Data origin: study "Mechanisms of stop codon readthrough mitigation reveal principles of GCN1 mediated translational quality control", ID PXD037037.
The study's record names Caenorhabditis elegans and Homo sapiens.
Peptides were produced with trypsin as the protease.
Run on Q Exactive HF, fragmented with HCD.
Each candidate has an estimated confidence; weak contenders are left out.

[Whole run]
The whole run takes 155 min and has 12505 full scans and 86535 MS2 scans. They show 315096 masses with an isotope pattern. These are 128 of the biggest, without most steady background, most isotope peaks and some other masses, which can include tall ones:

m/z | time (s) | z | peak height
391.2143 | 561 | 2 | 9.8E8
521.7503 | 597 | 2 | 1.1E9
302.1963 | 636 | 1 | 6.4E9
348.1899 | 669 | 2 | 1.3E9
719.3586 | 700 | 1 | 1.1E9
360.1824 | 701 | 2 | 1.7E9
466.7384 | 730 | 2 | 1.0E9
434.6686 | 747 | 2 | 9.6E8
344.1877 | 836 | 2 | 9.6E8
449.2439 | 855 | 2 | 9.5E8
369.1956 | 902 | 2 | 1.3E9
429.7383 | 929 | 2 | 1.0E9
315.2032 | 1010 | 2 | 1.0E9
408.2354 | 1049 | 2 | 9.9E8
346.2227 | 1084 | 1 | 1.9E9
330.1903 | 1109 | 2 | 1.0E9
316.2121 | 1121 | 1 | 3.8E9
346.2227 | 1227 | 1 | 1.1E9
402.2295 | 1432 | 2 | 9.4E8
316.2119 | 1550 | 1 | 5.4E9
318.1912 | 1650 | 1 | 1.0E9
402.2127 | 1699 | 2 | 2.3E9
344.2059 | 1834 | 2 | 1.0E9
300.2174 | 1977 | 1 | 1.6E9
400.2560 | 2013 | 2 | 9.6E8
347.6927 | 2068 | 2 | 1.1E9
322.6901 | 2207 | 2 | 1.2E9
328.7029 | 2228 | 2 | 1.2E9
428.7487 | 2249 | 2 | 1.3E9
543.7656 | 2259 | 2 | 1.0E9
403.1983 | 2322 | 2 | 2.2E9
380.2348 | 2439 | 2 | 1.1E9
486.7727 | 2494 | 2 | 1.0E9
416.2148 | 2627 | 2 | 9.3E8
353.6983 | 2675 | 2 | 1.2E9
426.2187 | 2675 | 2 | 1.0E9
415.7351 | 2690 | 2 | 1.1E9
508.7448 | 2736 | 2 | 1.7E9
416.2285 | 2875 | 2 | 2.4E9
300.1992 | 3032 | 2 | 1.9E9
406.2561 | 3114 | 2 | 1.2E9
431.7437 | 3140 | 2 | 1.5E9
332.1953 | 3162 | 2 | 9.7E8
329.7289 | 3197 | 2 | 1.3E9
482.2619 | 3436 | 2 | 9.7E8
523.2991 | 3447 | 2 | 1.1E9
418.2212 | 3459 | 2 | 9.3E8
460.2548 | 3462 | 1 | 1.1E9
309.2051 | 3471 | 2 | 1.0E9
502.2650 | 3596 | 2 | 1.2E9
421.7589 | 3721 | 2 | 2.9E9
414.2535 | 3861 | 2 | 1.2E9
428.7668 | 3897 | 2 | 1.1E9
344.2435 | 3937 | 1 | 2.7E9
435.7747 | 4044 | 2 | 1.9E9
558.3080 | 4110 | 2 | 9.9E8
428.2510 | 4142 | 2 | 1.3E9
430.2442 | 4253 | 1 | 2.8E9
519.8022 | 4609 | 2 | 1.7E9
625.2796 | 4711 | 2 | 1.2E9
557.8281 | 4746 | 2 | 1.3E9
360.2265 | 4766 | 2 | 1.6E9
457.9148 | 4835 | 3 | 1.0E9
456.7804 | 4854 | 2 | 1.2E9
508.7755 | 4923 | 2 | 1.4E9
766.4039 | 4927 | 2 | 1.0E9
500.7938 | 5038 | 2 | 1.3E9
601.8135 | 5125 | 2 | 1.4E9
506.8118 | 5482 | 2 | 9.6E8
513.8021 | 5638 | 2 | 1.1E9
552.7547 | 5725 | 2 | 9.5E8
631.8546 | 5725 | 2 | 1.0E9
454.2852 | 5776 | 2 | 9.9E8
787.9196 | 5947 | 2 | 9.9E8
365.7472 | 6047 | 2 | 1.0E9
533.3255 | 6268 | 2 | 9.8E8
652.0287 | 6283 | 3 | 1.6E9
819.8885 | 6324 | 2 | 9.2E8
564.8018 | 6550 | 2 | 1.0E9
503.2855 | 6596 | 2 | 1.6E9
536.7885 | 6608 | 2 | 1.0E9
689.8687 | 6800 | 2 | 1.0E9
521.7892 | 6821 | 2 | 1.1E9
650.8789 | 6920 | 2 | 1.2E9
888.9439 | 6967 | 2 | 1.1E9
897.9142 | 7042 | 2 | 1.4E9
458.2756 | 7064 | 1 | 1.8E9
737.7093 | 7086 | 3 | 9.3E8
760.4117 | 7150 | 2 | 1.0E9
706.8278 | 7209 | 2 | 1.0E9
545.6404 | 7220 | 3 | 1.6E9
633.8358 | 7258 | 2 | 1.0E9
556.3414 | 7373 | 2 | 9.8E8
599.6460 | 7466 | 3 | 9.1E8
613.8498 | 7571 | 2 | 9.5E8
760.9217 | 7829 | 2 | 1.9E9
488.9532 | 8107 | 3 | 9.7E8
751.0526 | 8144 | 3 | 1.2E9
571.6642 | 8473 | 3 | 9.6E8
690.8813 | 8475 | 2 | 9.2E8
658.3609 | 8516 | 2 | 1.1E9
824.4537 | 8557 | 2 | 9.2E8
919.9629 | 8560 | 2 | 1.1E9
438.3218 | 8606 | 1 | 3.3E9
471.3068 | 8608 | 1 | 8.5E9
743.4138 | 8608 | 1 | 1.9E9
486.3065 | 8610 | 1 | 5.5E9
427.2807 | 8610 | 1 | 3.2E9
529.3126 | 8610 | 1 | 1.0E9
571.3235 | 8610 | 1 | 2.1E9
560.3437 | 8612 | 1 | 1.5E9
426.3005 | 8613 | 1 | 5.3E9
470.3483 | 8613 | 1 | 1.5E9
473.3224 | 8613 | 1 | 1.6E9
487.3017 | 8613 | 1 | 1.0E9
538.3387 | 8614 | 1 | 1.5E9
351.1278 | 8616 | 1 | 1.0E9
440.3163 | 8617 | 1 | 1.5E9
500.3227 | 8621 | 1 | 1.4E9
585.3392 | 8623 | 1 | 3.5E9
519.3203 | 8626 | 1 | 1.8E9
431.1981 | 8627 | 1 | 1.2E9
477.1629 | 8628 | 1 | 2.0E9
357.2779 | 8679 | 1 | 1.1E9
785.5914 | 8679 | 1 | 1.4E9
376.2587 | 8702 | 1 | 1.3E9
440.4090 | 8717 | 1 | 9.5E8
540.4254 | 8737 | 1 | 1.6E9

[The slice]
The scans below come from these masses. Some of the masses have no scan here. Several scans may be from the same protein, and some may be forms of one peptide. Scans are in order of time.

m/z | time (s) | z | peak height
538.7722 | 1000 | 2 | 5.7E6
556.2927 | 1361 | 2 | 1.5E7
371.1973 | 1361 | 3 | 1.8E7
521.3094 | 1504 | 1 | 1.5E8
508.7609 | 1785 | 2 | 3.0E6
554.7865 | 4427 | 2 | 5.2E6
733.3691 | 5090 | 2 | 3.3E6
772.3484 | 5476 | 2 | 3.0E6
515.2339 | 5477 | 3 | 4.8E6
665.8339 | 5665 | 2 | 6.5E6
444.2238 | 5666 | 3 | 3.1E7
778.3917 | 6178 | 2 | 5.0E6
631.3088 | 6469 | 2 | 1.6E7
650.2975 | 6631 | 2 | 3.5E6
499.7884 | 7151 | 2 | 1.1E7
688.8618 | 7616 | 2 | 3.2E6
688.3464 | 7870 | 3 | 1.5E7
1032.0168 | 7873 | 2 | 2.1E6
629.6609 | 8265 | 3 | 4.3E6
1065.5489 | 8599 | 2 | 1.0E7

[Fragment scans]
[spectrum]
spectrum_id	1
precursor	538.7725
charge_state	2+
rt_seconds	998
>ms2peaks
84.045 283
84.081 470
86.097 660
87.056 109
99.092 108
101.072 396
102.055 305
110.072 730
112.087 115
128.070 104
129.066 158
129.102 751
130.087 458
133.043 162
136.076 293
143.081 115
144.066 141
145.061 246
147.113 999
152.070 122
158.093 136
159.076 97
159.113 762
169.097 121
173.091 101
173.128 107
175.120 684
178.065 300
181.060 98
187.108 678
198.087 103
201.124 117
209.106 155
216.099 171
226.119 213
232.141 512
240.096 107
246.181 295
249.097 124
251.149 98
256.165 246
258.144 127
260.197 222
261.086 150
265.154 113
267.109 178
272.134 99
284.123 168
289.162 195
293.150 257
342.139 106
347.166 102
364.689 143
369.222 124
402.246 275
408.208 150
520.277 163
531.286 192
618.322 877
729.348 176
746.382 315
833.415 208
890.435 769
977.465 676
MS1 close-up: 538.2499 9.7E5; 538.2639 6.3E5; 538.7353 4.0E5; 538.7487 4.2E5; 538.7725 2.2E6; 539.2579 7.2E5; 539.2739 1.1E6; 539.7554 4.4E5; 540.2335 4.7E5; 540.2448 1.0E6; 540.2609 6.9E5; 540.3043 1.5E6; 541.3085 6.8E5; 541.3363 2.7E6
Best candidate: VSGSQSEINR
Confidence: 99%
Also possible: none
Labelled peaks:
ion	m/z
y5	618.32
y8	890.44
a2	159.11
y1	175.12
b2	187.11
y9	977.47
imm. L/I	86.10
imm. Q	101.07
y6	746.38
imm. E	102.06
imm. E-18	84.05
y3	402.25
internal SG	145.06
b3-18	226.12
y7	833.42
y2	289.16
y4	531.29
y6-17	729.35
internal SQ	216.10
y7-18^2	408.21
y6-18^2	364.69
y1-17	158.09
b2-18	169.10
imm. R-17	112.09
imm. N	87.06
internal SQ-18	198.09
y2-17	272.13

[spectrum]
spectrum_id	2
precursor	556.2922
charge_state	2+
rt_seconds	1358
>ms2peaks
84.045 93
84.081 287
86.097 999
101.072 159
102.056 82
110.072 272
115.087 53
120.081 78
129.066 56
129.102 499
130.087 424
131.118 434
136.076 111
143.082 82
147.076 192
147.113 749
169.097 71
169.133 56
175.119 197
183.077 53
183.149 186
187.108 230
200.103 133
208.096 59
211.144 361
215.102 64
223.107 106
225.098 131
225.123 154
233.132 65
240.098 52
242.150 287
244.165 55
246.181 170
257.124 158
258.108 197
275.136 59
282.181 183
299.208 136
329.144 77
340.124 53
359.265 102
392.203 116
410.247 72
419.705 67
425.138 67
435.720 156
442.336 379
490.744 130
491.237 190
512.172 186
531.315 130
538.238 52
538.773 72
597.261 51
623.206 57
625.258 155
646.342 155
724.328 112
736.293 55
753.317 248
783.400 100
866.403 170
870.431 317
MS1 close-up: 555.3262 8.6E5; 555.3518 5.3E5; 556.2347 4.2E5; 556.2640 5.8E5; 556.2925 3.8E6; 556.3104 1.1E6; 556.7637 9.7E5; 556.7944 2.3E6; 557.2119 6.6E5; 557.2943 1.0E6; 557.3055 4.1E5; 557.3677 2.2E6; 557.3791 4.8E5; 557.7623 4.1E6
Best candidate: LQSHDGDIVK
Confidence: 99%
Also possible: none
Labelled peaks:
ion	m/z
imm. L/I	86.10
y1	147.11
y1-18	129.10
y1-17	130.09
y8	870.43
imm. K-17	84.08
b2	242.15
imm. H	110.07
b7	753.32
y9-17^2	491.24
b8	866.40
y2	246.18
imm. Q	101.07
y8^2	435.72
y6	646.34
b2-17	225.12
internal SH	225.10
y5	531.32
y9-18^2	490.74
y7^2	392.20
y3	359.27
y7	783.40
imm. Q-17	84.05
b7-17	736.29
internal SHD	340.12

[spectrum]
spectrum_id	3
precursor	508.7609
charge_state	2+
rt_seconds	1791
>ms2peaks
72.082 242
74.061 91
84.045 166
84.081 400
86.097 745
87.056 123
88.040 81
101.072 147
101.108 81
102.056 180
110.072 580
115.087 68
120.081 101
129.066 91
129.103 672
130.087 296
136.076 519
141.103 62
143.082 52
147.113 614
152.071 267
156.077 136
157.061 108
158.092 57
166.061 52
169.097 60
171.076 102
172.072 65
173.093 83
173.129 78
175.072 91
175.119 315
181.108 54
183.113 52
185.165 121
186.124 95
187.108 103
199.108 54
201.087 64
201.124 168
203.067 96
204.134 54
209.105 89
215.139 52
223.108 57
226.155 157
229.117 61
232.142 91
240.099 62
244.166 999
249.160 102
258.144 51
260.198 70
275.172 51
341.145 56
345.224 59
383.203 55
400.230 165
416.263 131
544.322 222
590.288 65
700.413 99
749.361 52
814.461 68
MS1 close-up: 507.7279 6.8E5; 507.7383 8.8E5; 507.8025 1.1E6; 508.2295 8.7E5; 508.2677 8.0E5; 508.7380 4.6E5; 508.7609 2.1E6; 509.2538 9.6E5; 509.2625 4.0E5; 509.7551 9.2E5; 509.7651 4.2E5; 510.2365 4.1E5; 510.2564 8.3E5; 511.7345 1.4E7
Best candidate: SDNGVQAGLR
Confidence: 99%
Also possible: none
Labelled peaks:
ion	m/z
imm. L/I	86.10
y1	175.12
imm. V	72.08
y5	544.32
imm. Q-17	84.05
imm. Q	101.07
y4	416.26
imm. N	87.06
y7	700.41
b2	203.07
a2	175.07
imm. D	88.04
y8	814.46
y3	345.22
y1-17	158.09

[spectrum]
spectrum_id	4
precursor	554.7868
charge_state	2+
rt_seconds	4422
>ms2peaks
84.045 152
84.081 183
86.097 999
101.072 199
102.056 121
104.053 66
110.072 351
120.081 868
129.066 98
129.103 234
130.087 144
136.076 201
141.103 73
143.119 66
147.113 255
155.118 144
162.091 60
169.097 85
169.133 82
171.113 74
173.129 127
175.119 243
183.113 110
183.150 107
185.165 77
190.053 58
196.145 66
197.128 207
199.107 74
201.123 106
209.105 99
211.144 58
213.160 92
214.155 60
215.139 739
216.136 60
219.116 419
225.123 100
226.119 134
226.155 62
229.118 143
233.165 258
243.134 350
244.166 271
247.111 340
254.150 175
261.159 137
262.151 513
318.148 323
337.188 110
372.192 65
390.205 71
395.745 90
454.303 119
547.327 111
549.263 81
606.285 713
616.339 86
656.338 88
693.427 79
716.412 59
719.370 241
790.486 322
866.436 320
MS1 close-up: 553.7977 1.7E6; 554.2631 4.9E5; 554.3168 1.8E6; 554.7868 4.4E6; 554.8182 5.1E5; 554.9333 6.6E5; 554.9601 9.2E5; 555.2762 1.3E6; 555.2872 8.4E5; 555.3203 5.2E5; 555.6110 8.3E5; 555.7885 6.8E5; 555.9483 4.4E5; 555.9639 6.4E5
Best candidate: EIFIGATDSR
Confidence: 99%
Also possible: none
Labelled peaks:
ion	m/z
imm. L/I	86.10
imm. F	120.08
a2	215.14
y6	606.29
y2	262.15
b2	243.13
y8	866.44
internal IF-28	233.17
y1	175.12
y7	719.37
internal GA-28	101.07
imm. E-18	84.05
internal IF	261.16
a1	102.06
b2-18	225.12
internal GA	129.07
y5	549.26
internal IG	171.11
b3	390.21
internal IG-28	143.12
b3-18	372.19

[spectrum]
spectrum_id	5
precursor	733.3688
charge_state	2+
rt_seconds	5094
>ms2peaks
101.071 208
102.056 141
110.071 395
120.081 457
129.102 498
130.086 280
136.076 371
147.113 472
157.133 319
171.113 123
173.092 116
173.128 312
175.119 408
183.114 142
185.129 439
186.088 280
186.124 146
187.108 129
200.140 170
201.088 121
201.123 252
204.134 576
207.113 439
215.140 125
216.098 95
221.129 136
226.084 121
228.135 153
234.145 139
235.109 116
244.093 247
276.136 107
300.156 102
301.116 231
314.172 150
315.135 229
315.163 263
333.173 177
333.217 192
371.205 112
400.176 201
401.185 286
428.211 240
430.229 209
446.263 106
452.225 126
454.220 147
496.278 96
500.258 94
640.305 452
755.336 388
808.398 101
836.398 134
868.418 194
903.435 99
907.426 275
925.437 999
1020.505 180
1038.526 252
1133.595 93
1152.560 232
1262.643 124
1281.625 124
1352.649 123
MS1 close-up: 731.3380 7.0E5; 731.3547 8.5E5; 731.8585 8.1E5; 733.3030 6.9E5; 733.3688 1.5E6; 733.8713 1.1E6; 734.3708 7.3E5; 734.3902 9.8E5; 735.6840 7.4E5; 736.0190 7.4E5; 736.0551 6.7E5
Best candidate: IAENLGLDSTNYR
Confidence: 99%
Also possible: none
Labelled peaks:
ion	m/z
y8	925.44
y5	640.31
b2	185.13
y1	175.12
y6	755.34
imm. Y	136.08
a2	157.13
y8-18	907.43
y9	1038.53
b4	428.21
y10	1152.56
y7	868.42
y9-18	1020.51
b3	314.17
y8-18^2	454.22
imm. E	102.06
y3	452.23
y12	1352.65

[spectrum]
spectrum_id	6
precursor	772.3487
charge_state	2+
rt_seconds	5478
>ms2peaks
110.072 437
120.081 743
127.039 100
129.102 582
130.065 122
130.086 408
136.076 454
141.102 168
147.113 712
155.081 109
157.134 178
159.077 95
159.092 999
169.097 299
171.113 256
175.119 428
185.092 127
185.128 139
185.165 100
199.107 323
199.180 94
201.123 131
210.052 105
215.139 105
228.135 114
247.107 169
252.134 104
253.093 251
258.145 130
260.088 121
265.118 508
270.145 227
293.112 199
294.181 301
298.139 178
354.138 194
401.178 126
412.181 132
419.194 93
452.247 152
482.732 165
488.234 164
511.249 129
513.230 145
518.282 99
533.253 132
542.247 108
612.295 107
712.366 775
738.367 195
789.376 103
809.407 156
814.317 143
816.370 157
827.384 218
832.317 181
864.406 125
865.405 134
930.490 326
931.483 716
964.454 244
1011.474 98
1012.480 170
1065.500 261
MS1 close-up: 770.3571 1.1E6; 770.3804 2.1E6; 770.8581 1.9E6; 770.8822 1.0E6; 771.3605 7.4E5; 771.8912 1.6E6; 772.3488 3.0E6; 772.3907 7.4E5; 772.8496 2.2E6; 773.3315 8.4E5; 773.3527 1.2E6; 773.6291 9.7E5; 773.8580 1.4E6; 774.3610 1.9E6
Best candidate: EYWTHDPYSAFK
Confidence: 99%
Also possible: none
Labelled peaks:
ion	m/z
imm. W	159.09
y6	712.37
imm. F	120.08
y1	147.11
y1-18	129.10
a2	265.12
imm. Y	136.08
imm. H	110.07
y1-17	130.09
y2	294.18
y9	1065.50
internal HD	253.09
y8	964.45
y7	827.38
b2	293.11
internal THD	354.14
b6	832.32
y8^2	482.73
y4	452.25
b6-18	814.32
y9^2	533.25
internal SA	159.08
internal PYSA	419.19

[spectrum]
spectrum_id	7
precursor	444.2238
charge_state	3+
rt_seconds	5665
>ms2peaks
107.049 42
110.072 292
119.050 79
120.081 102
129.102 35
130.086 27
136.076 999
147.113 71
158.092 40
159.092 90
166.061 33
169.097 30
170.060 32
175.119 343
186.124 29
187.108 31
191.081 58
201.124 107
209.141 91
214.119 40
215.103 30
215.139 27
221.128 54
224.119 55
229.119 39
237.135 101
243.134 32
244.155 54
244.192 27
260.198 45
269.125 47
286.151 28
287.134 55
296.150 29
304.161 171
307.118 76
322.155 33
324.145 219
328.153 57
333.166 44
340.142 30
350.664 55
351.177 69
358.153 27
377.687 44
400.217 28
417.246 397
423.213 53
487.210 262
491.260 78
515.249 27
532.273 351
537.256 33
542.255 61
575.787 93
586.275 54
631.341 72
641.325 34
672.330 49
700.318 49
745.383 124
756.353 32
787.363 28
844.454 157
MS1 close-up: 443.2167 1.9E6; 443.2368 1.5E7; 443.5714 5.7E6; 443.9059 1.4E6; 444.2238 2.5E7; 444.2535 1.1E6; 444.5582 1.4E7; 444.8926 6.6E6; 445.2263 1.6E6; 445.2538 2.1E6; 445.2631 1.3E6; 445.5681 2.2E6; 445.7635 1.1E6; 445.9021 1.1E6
Best candidate: YWHVNVDLER
Confidence: 99%
Also possible: none
Labelled peaks:
ion	m/z
imm. Y	136.08
y3	417.25
y4	532.27
y1	175.12
imm. H	110.07
b3	487.21
internal WH	324.15
y2	304.16
y7	844.45
y6	745.38
internal DL-28	201.12
internal HV	237.14
y9-17^2	575.79
internal HV-28	209.14
imm. W	159.09
y8^2	491.26
y5	631.34
internal HVN	351.18
y2-17	287.13
b5^2	350.66
b4	586.28
internal WHV	423.21
b5	700.32
a5	672.33
internal VN	214.12
y1-17	158.09
internal DL	229.12
a2	322.16
internal WHVN	537.26
internal LE	243.13
internal VD-28	187.11
internal VD	215.10
internal VN-28	186.12
internal WH-28	296.15
y3-17	400.22
y2-18	286.15
y4-17	515.25
internal LE-28	215.14

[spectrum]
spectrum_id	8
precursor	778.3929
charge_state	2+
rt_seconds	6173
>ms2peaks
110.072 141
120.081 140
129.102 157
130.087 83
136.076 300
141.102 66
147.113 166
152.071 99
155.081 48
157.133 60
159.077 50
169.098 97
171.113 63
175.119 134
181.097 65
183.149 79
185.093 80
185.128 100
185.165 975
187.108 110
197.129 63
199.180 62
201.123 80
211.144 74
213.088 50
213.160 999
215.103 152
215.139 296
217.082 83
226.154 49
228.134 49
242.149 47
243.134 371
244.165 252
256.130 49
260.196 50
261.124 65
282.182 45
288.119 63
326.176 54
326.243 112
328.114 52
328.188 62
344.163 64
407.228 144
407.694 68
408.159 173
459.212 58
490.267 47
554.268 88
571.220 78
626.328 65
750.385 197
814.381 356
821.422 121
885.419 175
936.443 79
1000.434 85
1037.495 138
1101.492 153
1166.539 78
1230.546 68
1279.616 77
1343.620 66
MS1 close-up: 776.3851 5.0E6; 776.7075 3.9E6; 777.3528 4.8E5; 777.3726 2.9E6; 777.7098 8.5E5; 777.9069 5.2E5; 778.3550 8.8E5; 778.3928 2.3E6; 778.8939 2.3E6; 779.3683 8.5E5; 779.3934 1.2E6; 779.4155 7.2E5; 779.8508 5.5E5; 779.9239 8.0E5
Best candidate: LVLETDAPYM(+15.99)YPK
Confidence: 99%
Also possible: none
Labelled peaks:
ion	m/z
b2	213.16
a2	185.17
internal LE	243.13
y6	814.38
imm. Y	136.08
internal LE-28	215.14
y2	244.17
y6-64	750.39
y7	885.42
internal PYM(+15.99)	408.16
y1	147.11
y1-18	129.10
y9	1101.49
y3	407.23
y9-64	1037.50
y7-64	821.42
b3	326.24
internal AP	169.10
y4	554.27
internal TD	217.08
y1-17	130.09
y8-64	936.44
y10-64	1166.54
internal PYM(+15.99)Y	571.22
y11-64	1279.62
y6^2	407.69
y10	1230.55
internal AP-28	141.10
y11	1343.62
internal PY	261.12
internal TDA	288.12
internal LETD	459.21
y2-18	226.15
y4-64	490.27

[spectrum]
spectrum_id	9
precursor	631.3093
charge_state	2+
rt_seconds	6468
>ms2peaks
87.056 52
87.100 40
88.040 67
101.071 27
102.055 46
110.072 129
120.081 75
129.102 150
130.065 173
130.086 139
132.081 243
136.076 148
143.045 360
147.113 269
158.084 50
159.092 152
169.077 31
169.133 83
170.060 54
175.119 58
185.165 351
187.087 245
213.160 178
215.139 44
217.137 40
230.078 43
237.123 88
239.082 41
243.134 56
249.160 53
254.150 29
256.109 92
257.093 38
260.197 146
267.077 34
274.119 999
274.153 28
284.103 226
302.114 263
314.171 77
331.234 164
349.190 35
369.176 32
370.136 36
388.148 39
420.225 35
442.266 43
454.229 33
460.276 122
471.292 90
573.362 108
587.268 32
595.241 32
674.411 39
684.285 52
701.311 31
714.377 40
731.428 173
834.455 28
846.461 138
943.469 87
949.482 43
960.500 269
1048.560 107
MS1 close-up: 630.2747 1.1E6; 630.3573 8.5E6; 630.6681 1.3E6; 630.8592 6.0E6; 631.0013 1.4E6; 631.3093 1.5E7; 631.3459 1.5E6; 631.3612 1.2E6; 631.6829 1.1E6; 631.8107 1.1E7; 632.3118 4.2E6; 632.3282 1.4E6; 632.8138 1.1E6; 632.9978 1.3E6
Best candidate: DWNDGTLEALK
Confidence: 99%
Also possible: none
Labelled peaks:
ion	m/z
a2	274.12
y1	147.11
y9	960.50
b2	302.11
b2-18	284.10
y7	731.43
y3	331.23
imm. W	159.09
y1-18	129.10
y2	260.20
y1-17	130.09
y8	846.46
y4	460.28
y5	573.36
y9-17	943.47
internal LEA	314.17
a1	88.04
internal LE	243.13
imm. N	87.06
imm. E	102.06
internal TL	215.14
internal ND	230.08
y4-18	442.27
y6	674.41
internal NDGT	388.15

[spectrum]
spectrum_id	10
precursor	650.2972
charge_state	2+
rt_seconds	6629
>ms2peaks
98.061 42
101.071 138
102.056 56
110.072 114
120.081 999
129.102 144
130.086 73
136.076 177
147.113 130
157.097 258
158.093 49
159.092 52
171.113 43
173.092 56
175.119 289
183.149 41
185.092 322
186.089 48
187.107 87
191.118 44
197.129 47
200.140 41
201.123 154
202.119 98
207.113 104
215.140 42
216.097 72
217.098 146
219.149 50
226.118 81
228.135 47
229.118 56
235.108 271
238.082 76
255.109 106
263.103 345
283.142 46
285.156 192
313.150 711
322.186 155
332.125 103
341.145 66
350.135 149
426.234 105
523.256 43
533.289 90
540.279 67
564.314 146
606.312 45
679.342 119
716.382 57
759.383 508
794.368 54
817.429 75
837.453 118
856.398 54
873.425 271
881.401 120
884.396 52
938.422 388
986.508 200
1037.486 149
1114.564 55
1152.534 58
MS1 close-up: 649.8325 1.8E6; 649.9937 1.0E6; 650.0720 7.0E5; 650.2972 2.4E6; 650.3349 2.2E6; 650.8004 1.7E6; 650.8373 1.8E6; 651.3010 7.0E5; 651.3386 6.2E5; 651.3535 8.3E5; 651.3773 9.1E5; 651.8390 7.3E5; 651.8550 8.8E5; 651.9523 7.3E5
Best candidate: FDVGSDDIEFR
Confidence: 99%
Also possible: none
Labelled peaks:
ion	m/z
imm. F	120.08
y8	938.42
b2	263.10
y1	175.12
a2	235.11
y2	322.19
y9	1037.49
y4	564.31
y7	881.40
y5	679.34
imm. E	102.06
y6	794.37
y1-17	158.09

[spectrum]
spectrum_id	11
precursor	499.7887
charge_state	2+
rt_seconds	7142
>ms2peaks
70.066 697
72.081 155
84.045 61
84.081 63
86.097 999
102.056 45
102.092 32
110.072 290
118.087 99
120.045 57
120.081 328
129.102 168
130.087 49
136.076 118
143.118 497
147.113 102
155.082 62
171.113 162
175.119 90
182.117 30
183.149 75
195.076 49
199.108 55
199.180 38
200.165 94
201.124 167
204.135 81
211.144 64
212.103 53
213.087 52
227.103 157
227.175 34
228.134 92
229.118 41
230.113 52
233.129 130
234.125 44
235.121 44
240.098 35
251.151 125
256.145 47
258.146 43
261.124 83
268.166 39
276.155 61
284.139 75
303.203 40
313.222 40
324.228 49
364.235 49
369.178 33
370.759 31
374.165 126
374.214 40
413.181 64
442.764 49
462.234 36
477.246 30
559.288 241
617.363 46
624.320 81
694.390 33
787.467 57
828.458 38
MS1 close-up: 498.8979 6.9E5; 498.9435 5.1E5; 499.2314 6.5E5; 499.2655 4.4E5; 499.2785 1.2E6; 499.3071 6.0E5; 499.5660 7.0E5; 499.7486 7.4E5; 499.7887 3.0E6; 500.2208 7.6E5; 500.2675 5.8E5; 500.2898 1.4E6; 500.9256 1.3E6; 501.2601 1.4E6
Best candidate: GLGLVPWEK
Confidence: 99%
Also possible: none
Labelled peaks:
ion	m/z
imm. L/I	86.10
imm. P	70.07
a2	143.12
y4	559.29
y1-18	129.10
b2	171.11
imm. V	72.08
y1	147.11
b3	228.13
internal PW	284.14
internal PWE	413.18
imm. K-17	84.08
imm. E-18	84.05
y2	276.16
y1-17	130.09
internal PW-28	256.15
imm. E	102.06
y2-18	258.15
y7	828.46
y3	462.23

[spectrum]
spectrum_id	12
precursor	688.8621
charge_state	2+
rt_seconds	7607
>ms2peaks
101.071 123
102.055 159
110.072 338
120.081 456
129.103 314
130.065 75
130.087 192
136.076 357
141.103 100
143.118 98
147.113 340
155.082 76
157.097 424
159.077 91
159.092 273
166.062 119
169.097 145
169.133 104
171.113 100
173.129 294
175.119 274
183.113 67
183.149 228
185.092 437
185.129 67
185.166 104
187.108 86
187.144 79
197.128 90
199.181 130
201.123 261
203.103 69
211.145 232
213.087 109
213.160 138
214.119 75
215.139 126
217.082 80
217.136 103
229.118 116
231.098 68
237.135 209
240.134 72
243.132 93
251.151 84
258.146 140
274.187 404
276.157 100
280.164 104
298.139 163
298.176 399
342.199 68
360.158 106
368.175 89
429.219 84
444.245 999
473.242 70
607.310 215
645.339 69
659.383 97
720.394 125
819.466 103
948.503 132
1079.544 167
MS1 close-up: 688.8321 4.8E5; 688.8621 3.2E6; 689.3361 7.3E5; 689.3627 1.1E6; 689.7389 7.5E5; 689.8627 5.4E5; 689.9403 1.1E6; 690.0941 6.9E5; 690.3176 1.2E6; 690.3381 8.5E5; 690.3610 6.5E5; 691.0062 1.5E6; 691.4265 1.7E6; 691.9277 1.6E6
Best candidate: SPLMEVLYPAEK
Confidence: 99%
Also possible: none
Labelled peaks:
ion	m/z
y4	444.25
b2	185.09
a2	157.10
b3	298.18
imm. Y	136.08
y1	147.11
y1-18	129.10
y5	607.31
y1-17	130.09
y9	1079.54
internal PAE	298.14
imm. E	102.06
y2-18	258.15
y8	948.50
y6	720.39
internal MEV	360.16
b3-18	280.16
y7	819.47
y2	276.16
b4	429.22
internal LMEV	473.24
y11^2	645.34

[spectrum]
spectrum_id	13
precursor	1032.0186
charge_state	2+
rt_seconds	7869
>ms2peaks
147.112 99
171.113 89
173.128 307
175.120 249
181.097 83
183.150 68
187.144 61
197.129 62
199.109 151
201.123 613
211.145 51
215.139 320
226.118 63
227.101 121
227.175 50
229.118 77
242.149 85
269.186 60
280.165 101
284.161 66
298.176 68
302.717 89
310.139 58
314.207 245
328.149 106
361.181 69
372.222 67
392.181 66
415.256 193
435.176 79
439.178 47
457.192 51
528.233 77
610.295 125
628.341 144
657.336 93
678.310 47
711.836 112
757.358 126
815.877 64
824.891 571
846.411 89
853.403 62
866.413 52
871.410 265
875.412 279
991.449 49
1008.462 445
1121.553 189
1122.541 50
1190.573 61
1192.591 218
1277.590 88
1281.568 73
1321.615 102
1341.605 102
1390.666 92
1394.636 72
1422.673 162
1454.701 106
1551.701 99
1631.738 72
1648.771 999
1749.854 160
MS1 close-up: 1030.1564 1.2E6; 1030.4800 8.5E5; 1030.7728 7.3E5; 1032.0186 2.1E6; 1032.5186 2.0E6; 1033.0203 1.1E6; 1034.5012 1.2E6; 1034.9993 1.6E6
Best candidate: SLITPETEALHNFSSFNR
Confidence: 99%
Also possible: none
Labelled peaks:
ion	m/z
y14	1648.77
b2	201.12
y14^2	824.89
y8	1008.46
internal IT	215.14
a2	173.13
y15^2	875.41
y7	871.41
y1	175.12
b3	314.21
y10	1192.59
b4	415.26
y9	1121.55
y12	1422.67
internal TP	199.11
y6	757.36
y5	610.30
internal PE	227.10
y12^2	711.84
internal TPE	328.15
y11	1321.62
y13	1551.70
internal TP-28	171.11
internal TP-18	181.10
internal PETEA	528.23
y14-17	1631.74
y14-18^2	815.88
internal IT-18	197.13
y7-18	853.40
internal IT-28	187.14
internal TPE-18	310.14
y15-18^2	866.41
internal PETE	457.19
internal LI	227.18
y8-17	991.45

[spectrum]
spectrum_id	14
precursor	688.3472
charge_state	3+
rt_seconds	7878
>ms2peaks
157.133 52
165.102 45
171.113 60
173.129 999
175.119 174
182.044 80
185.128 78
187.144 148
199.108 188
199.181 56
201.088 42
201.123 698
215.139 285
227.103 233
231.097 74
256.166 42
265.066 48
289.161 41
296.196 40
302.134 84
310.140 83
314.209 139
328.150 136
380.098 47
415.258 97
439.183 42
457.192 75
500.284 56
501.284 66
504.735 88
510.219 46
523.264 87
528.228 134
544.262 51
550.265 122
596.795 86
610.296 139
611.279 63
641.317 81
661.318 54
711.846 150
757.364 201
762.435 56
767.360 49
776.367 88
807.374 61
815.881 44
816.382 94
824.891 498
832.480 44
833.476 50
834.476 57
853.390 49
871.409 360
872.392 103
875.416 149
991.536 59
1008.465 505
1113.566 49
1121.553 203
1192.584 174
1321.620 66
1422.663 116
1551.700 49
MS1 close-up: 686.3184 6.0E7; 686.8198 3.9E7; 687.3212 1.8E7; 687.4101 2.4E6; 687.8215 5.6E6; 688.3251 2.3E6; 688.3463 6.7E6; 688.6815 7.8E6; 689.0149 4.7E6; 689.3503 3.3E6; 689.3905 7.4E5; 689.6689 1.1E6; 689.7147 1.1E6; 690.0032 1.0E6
Same neutral mass as scan 13, in a different charge state and at about the same time. Recurring here: that scan's y9, y10, y11, y12, y12^2, y13, y14^2 and y15^2.
Best candidate: SLITPETEALHNFSSFNR
Confidence: 99%
Also possible: none
Labelled peaks:
ion	m/z
a2	173.13
b2	201.12
y8	1008.47
y14^2	824.89
y7	871.41
internal IT	215.14
internal PE	227.10
y9	1121.55
y6	757.36
internal TP	199.11
y10	1192.58
y1	175.12
y12^2	711.85
y15^2	875.42
internal IT-28	187.14
b3	314.21
y5	610.30
internal TPE	328.15
internal PETEA	528.23
y12	1422.66
b4	415.26
y14-17^2	816.38
y13^2	776.37
y8^2	504.74
y4	523.26
y10^2	596.80
internal TEA	302.13
internal TPE-18	310.14
internal PETEAL	641.32
internal AL	185.13
internal PETE	457.19
internal ET	231.10
y11	1321.62
internal TP-28	171.11
y11^2	661.32
internal AL-28	157.13
y13-18^2	767.36
y7-18	853.39
y13	1551.70
y14-18^2	815.88
internal EA	201.09
y2	289.16
b3-18	296.20

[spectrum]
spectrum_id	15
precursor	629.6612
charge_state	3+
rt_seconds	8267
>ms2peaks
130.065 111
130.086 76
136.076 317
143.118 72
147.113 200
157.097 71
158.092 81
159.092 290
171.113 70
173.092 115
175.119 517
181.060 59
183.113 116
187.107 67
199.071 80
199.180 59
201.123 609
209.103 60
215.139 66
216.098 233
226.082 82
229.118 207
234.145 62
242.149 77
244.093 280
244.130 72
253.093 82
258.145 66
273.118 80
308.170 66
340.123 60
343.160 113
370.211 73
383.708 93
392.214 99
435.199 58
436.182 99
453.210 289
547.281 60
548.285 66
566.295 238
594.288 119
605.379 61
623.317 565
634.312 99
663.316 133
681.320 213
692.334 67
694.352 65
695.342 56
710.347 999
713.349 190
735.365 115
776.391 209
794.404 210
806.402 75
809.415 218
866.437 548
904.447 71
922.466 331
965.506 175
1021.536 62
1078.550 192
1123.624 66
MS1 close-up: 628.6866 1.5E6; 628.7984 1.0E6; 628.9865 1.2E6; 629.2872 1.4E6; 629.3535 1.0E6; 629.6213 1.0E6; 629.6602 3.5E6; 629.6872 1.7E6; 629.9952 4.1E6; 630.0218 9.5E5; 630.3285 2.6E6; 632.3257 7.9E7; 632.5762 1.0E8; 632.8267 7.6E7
Best candidate: DLIDHSIQVGVSGLYDR
Confidence: 99%
Also possible: none
Labelled peaks:
ion	m/z
y6	710.35
a2	201.12
y5	623.32
y8	866.44
y1	175.12
b8	922.47
imm. Y	136.08
y3	453.21
y4	566.30
y7	809.42
b6	681.32
b7	794.40
b7-18	776.39
b2	229.12
b10	1078.55
y9	965.51
b6-18	663.32
b5	594.29
y3-17	436.18
internal DH	253.09
y1-17	158.09
y2-17	273.12
internal IQ	242.15
internal GVS	244.13
internal GL-28	143.12
b8-18	904.45
internal VG	157.10
internal GL	171.11
internal VS	187.11
y6-18	692.33
internal SGL	258.15
y4-18	548.29
b9	1021.54
internal DHS	340.12
y10^2	547.28
y3-18	435.20

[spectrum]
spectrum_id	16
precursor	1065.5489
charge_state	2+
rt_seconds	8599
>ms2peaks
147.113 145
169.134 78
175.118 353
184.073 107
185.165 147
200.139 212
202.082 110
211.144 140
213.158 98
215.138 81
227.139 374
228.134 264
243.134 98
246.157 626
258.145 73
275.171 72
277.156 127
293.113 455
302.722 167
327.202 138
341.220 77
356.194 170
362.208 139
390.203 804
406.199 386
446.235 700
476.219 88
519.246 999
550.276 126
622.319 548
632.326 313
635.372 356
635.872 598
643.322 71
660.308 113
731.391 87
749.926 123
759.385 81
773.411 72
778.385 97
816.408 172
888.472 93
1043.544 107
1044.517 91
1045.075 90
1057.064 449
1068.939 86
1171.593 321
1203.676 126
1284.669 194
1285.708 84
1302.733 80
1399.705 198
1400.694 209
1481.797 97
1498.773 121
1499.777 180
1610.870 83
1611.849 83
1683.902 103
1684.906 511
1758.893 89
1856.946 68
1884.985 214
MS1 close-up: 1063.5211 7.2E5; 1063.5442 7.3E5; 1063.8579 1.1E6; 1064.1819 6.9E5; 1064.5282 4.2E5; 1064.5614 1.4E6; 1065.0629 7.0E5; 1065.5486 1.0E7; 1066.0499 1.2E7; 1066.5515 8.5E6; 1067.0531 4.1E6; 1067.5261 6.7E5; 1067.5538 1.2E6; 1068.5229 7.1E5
Best candidate: (+42.01)-ALYELVDIGANLGHPSYQK
Confidence: 99%
Also possible: none
Labelled peaks:
ion	m/z
b4	519.25
b3	390.20
y5	622.32
internal LYE	406.20
b2	227.14
y11	1171.59
b5	632.33
y13	1399.71
y12	1284.67
y14 M+1	1499.78
y7	816.41
internal IGAN	356.19
y1	147.11
a3	362.21
y14	1498.77
y9	1043.54
b6	731.39
y15	1611.85
y6	759.39
y2-17	258.15
y2	275.17

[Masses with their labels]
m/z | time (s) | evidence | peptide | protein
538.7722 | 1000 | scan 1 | VSGSQSEINR | srgp-1
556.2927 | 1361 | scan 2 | LQSHDGDIVK | rars-1
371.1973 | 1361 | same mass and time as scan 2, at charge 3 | LQSHDGDIVK | rars-1
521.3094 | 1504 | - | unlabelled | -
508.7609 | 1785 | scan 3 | SDNGVQAGLR | crn-2
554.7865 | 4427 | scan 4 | EIFIGATDSR | C06A6.4
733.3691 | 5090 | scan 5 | IAENLGLDSTNYR | pola-1
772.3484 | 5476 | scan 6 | EYWTHDPYSAFK | C06A6.4
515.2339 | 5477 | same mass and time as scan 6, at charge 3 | EYWTHDPYSAFK | C06A6.4
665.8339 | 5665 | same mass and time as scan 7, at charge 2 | YWHVNVDLER | C3H1-type domain-containing protein (Q9N3F7)
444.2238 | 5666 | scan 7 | YWHVNVDLER | C3H1-type domain-containing protein (Q9N3F7)
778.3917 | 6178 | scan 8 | LVLETDAPYM(+15.99)YPK | crn-2
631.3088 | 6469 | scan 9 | DWNDGTLEALK | crn-2
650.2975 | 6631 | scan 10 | FDVGSDDIEFR | xrn-2
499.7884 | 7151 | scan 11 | GLGLVPWEK | PQ-loop repeat-containing protein 1 (G5EE99)
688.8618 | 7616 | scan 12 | SPLMEVLYPAEK | pola-1
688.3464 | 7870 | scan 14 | SLITPETEALHNFSSFNR | crn-2
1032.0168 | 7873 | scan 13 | SLITPETEALHNFSSFNR | crn-2
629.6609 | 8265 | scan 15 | DLIDHSIQVGVSGLYDR | C05D11.1
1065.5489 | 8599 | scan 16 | (+42.01)-ALYELVDIGANLGHPSYQK | crn-2

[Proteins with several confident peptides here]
- Scans 3, 8, 9, 13, 14 and 16: 5 peptides of Deoxyribonuclease TATDN1 (crn-2, G5EG18). These scans cover residues 2-20, 74-84, 188-197, 206-218 and 230-247 of its 286 residues.
- Scans 4 and 6: 2 peptides of N-acyl-aliphatic-L-amino acid amidohydrolase (C06A6.4, Q5WRS4). These scans cover residues 83-94 and 350-359 of its 411 residues.
- Scans 5 and 12: 2 peptides of DNA polymerase (pola-1, C7IVS4). These scans cover residues 431-442 and 1200-1212 of its 1456 residues.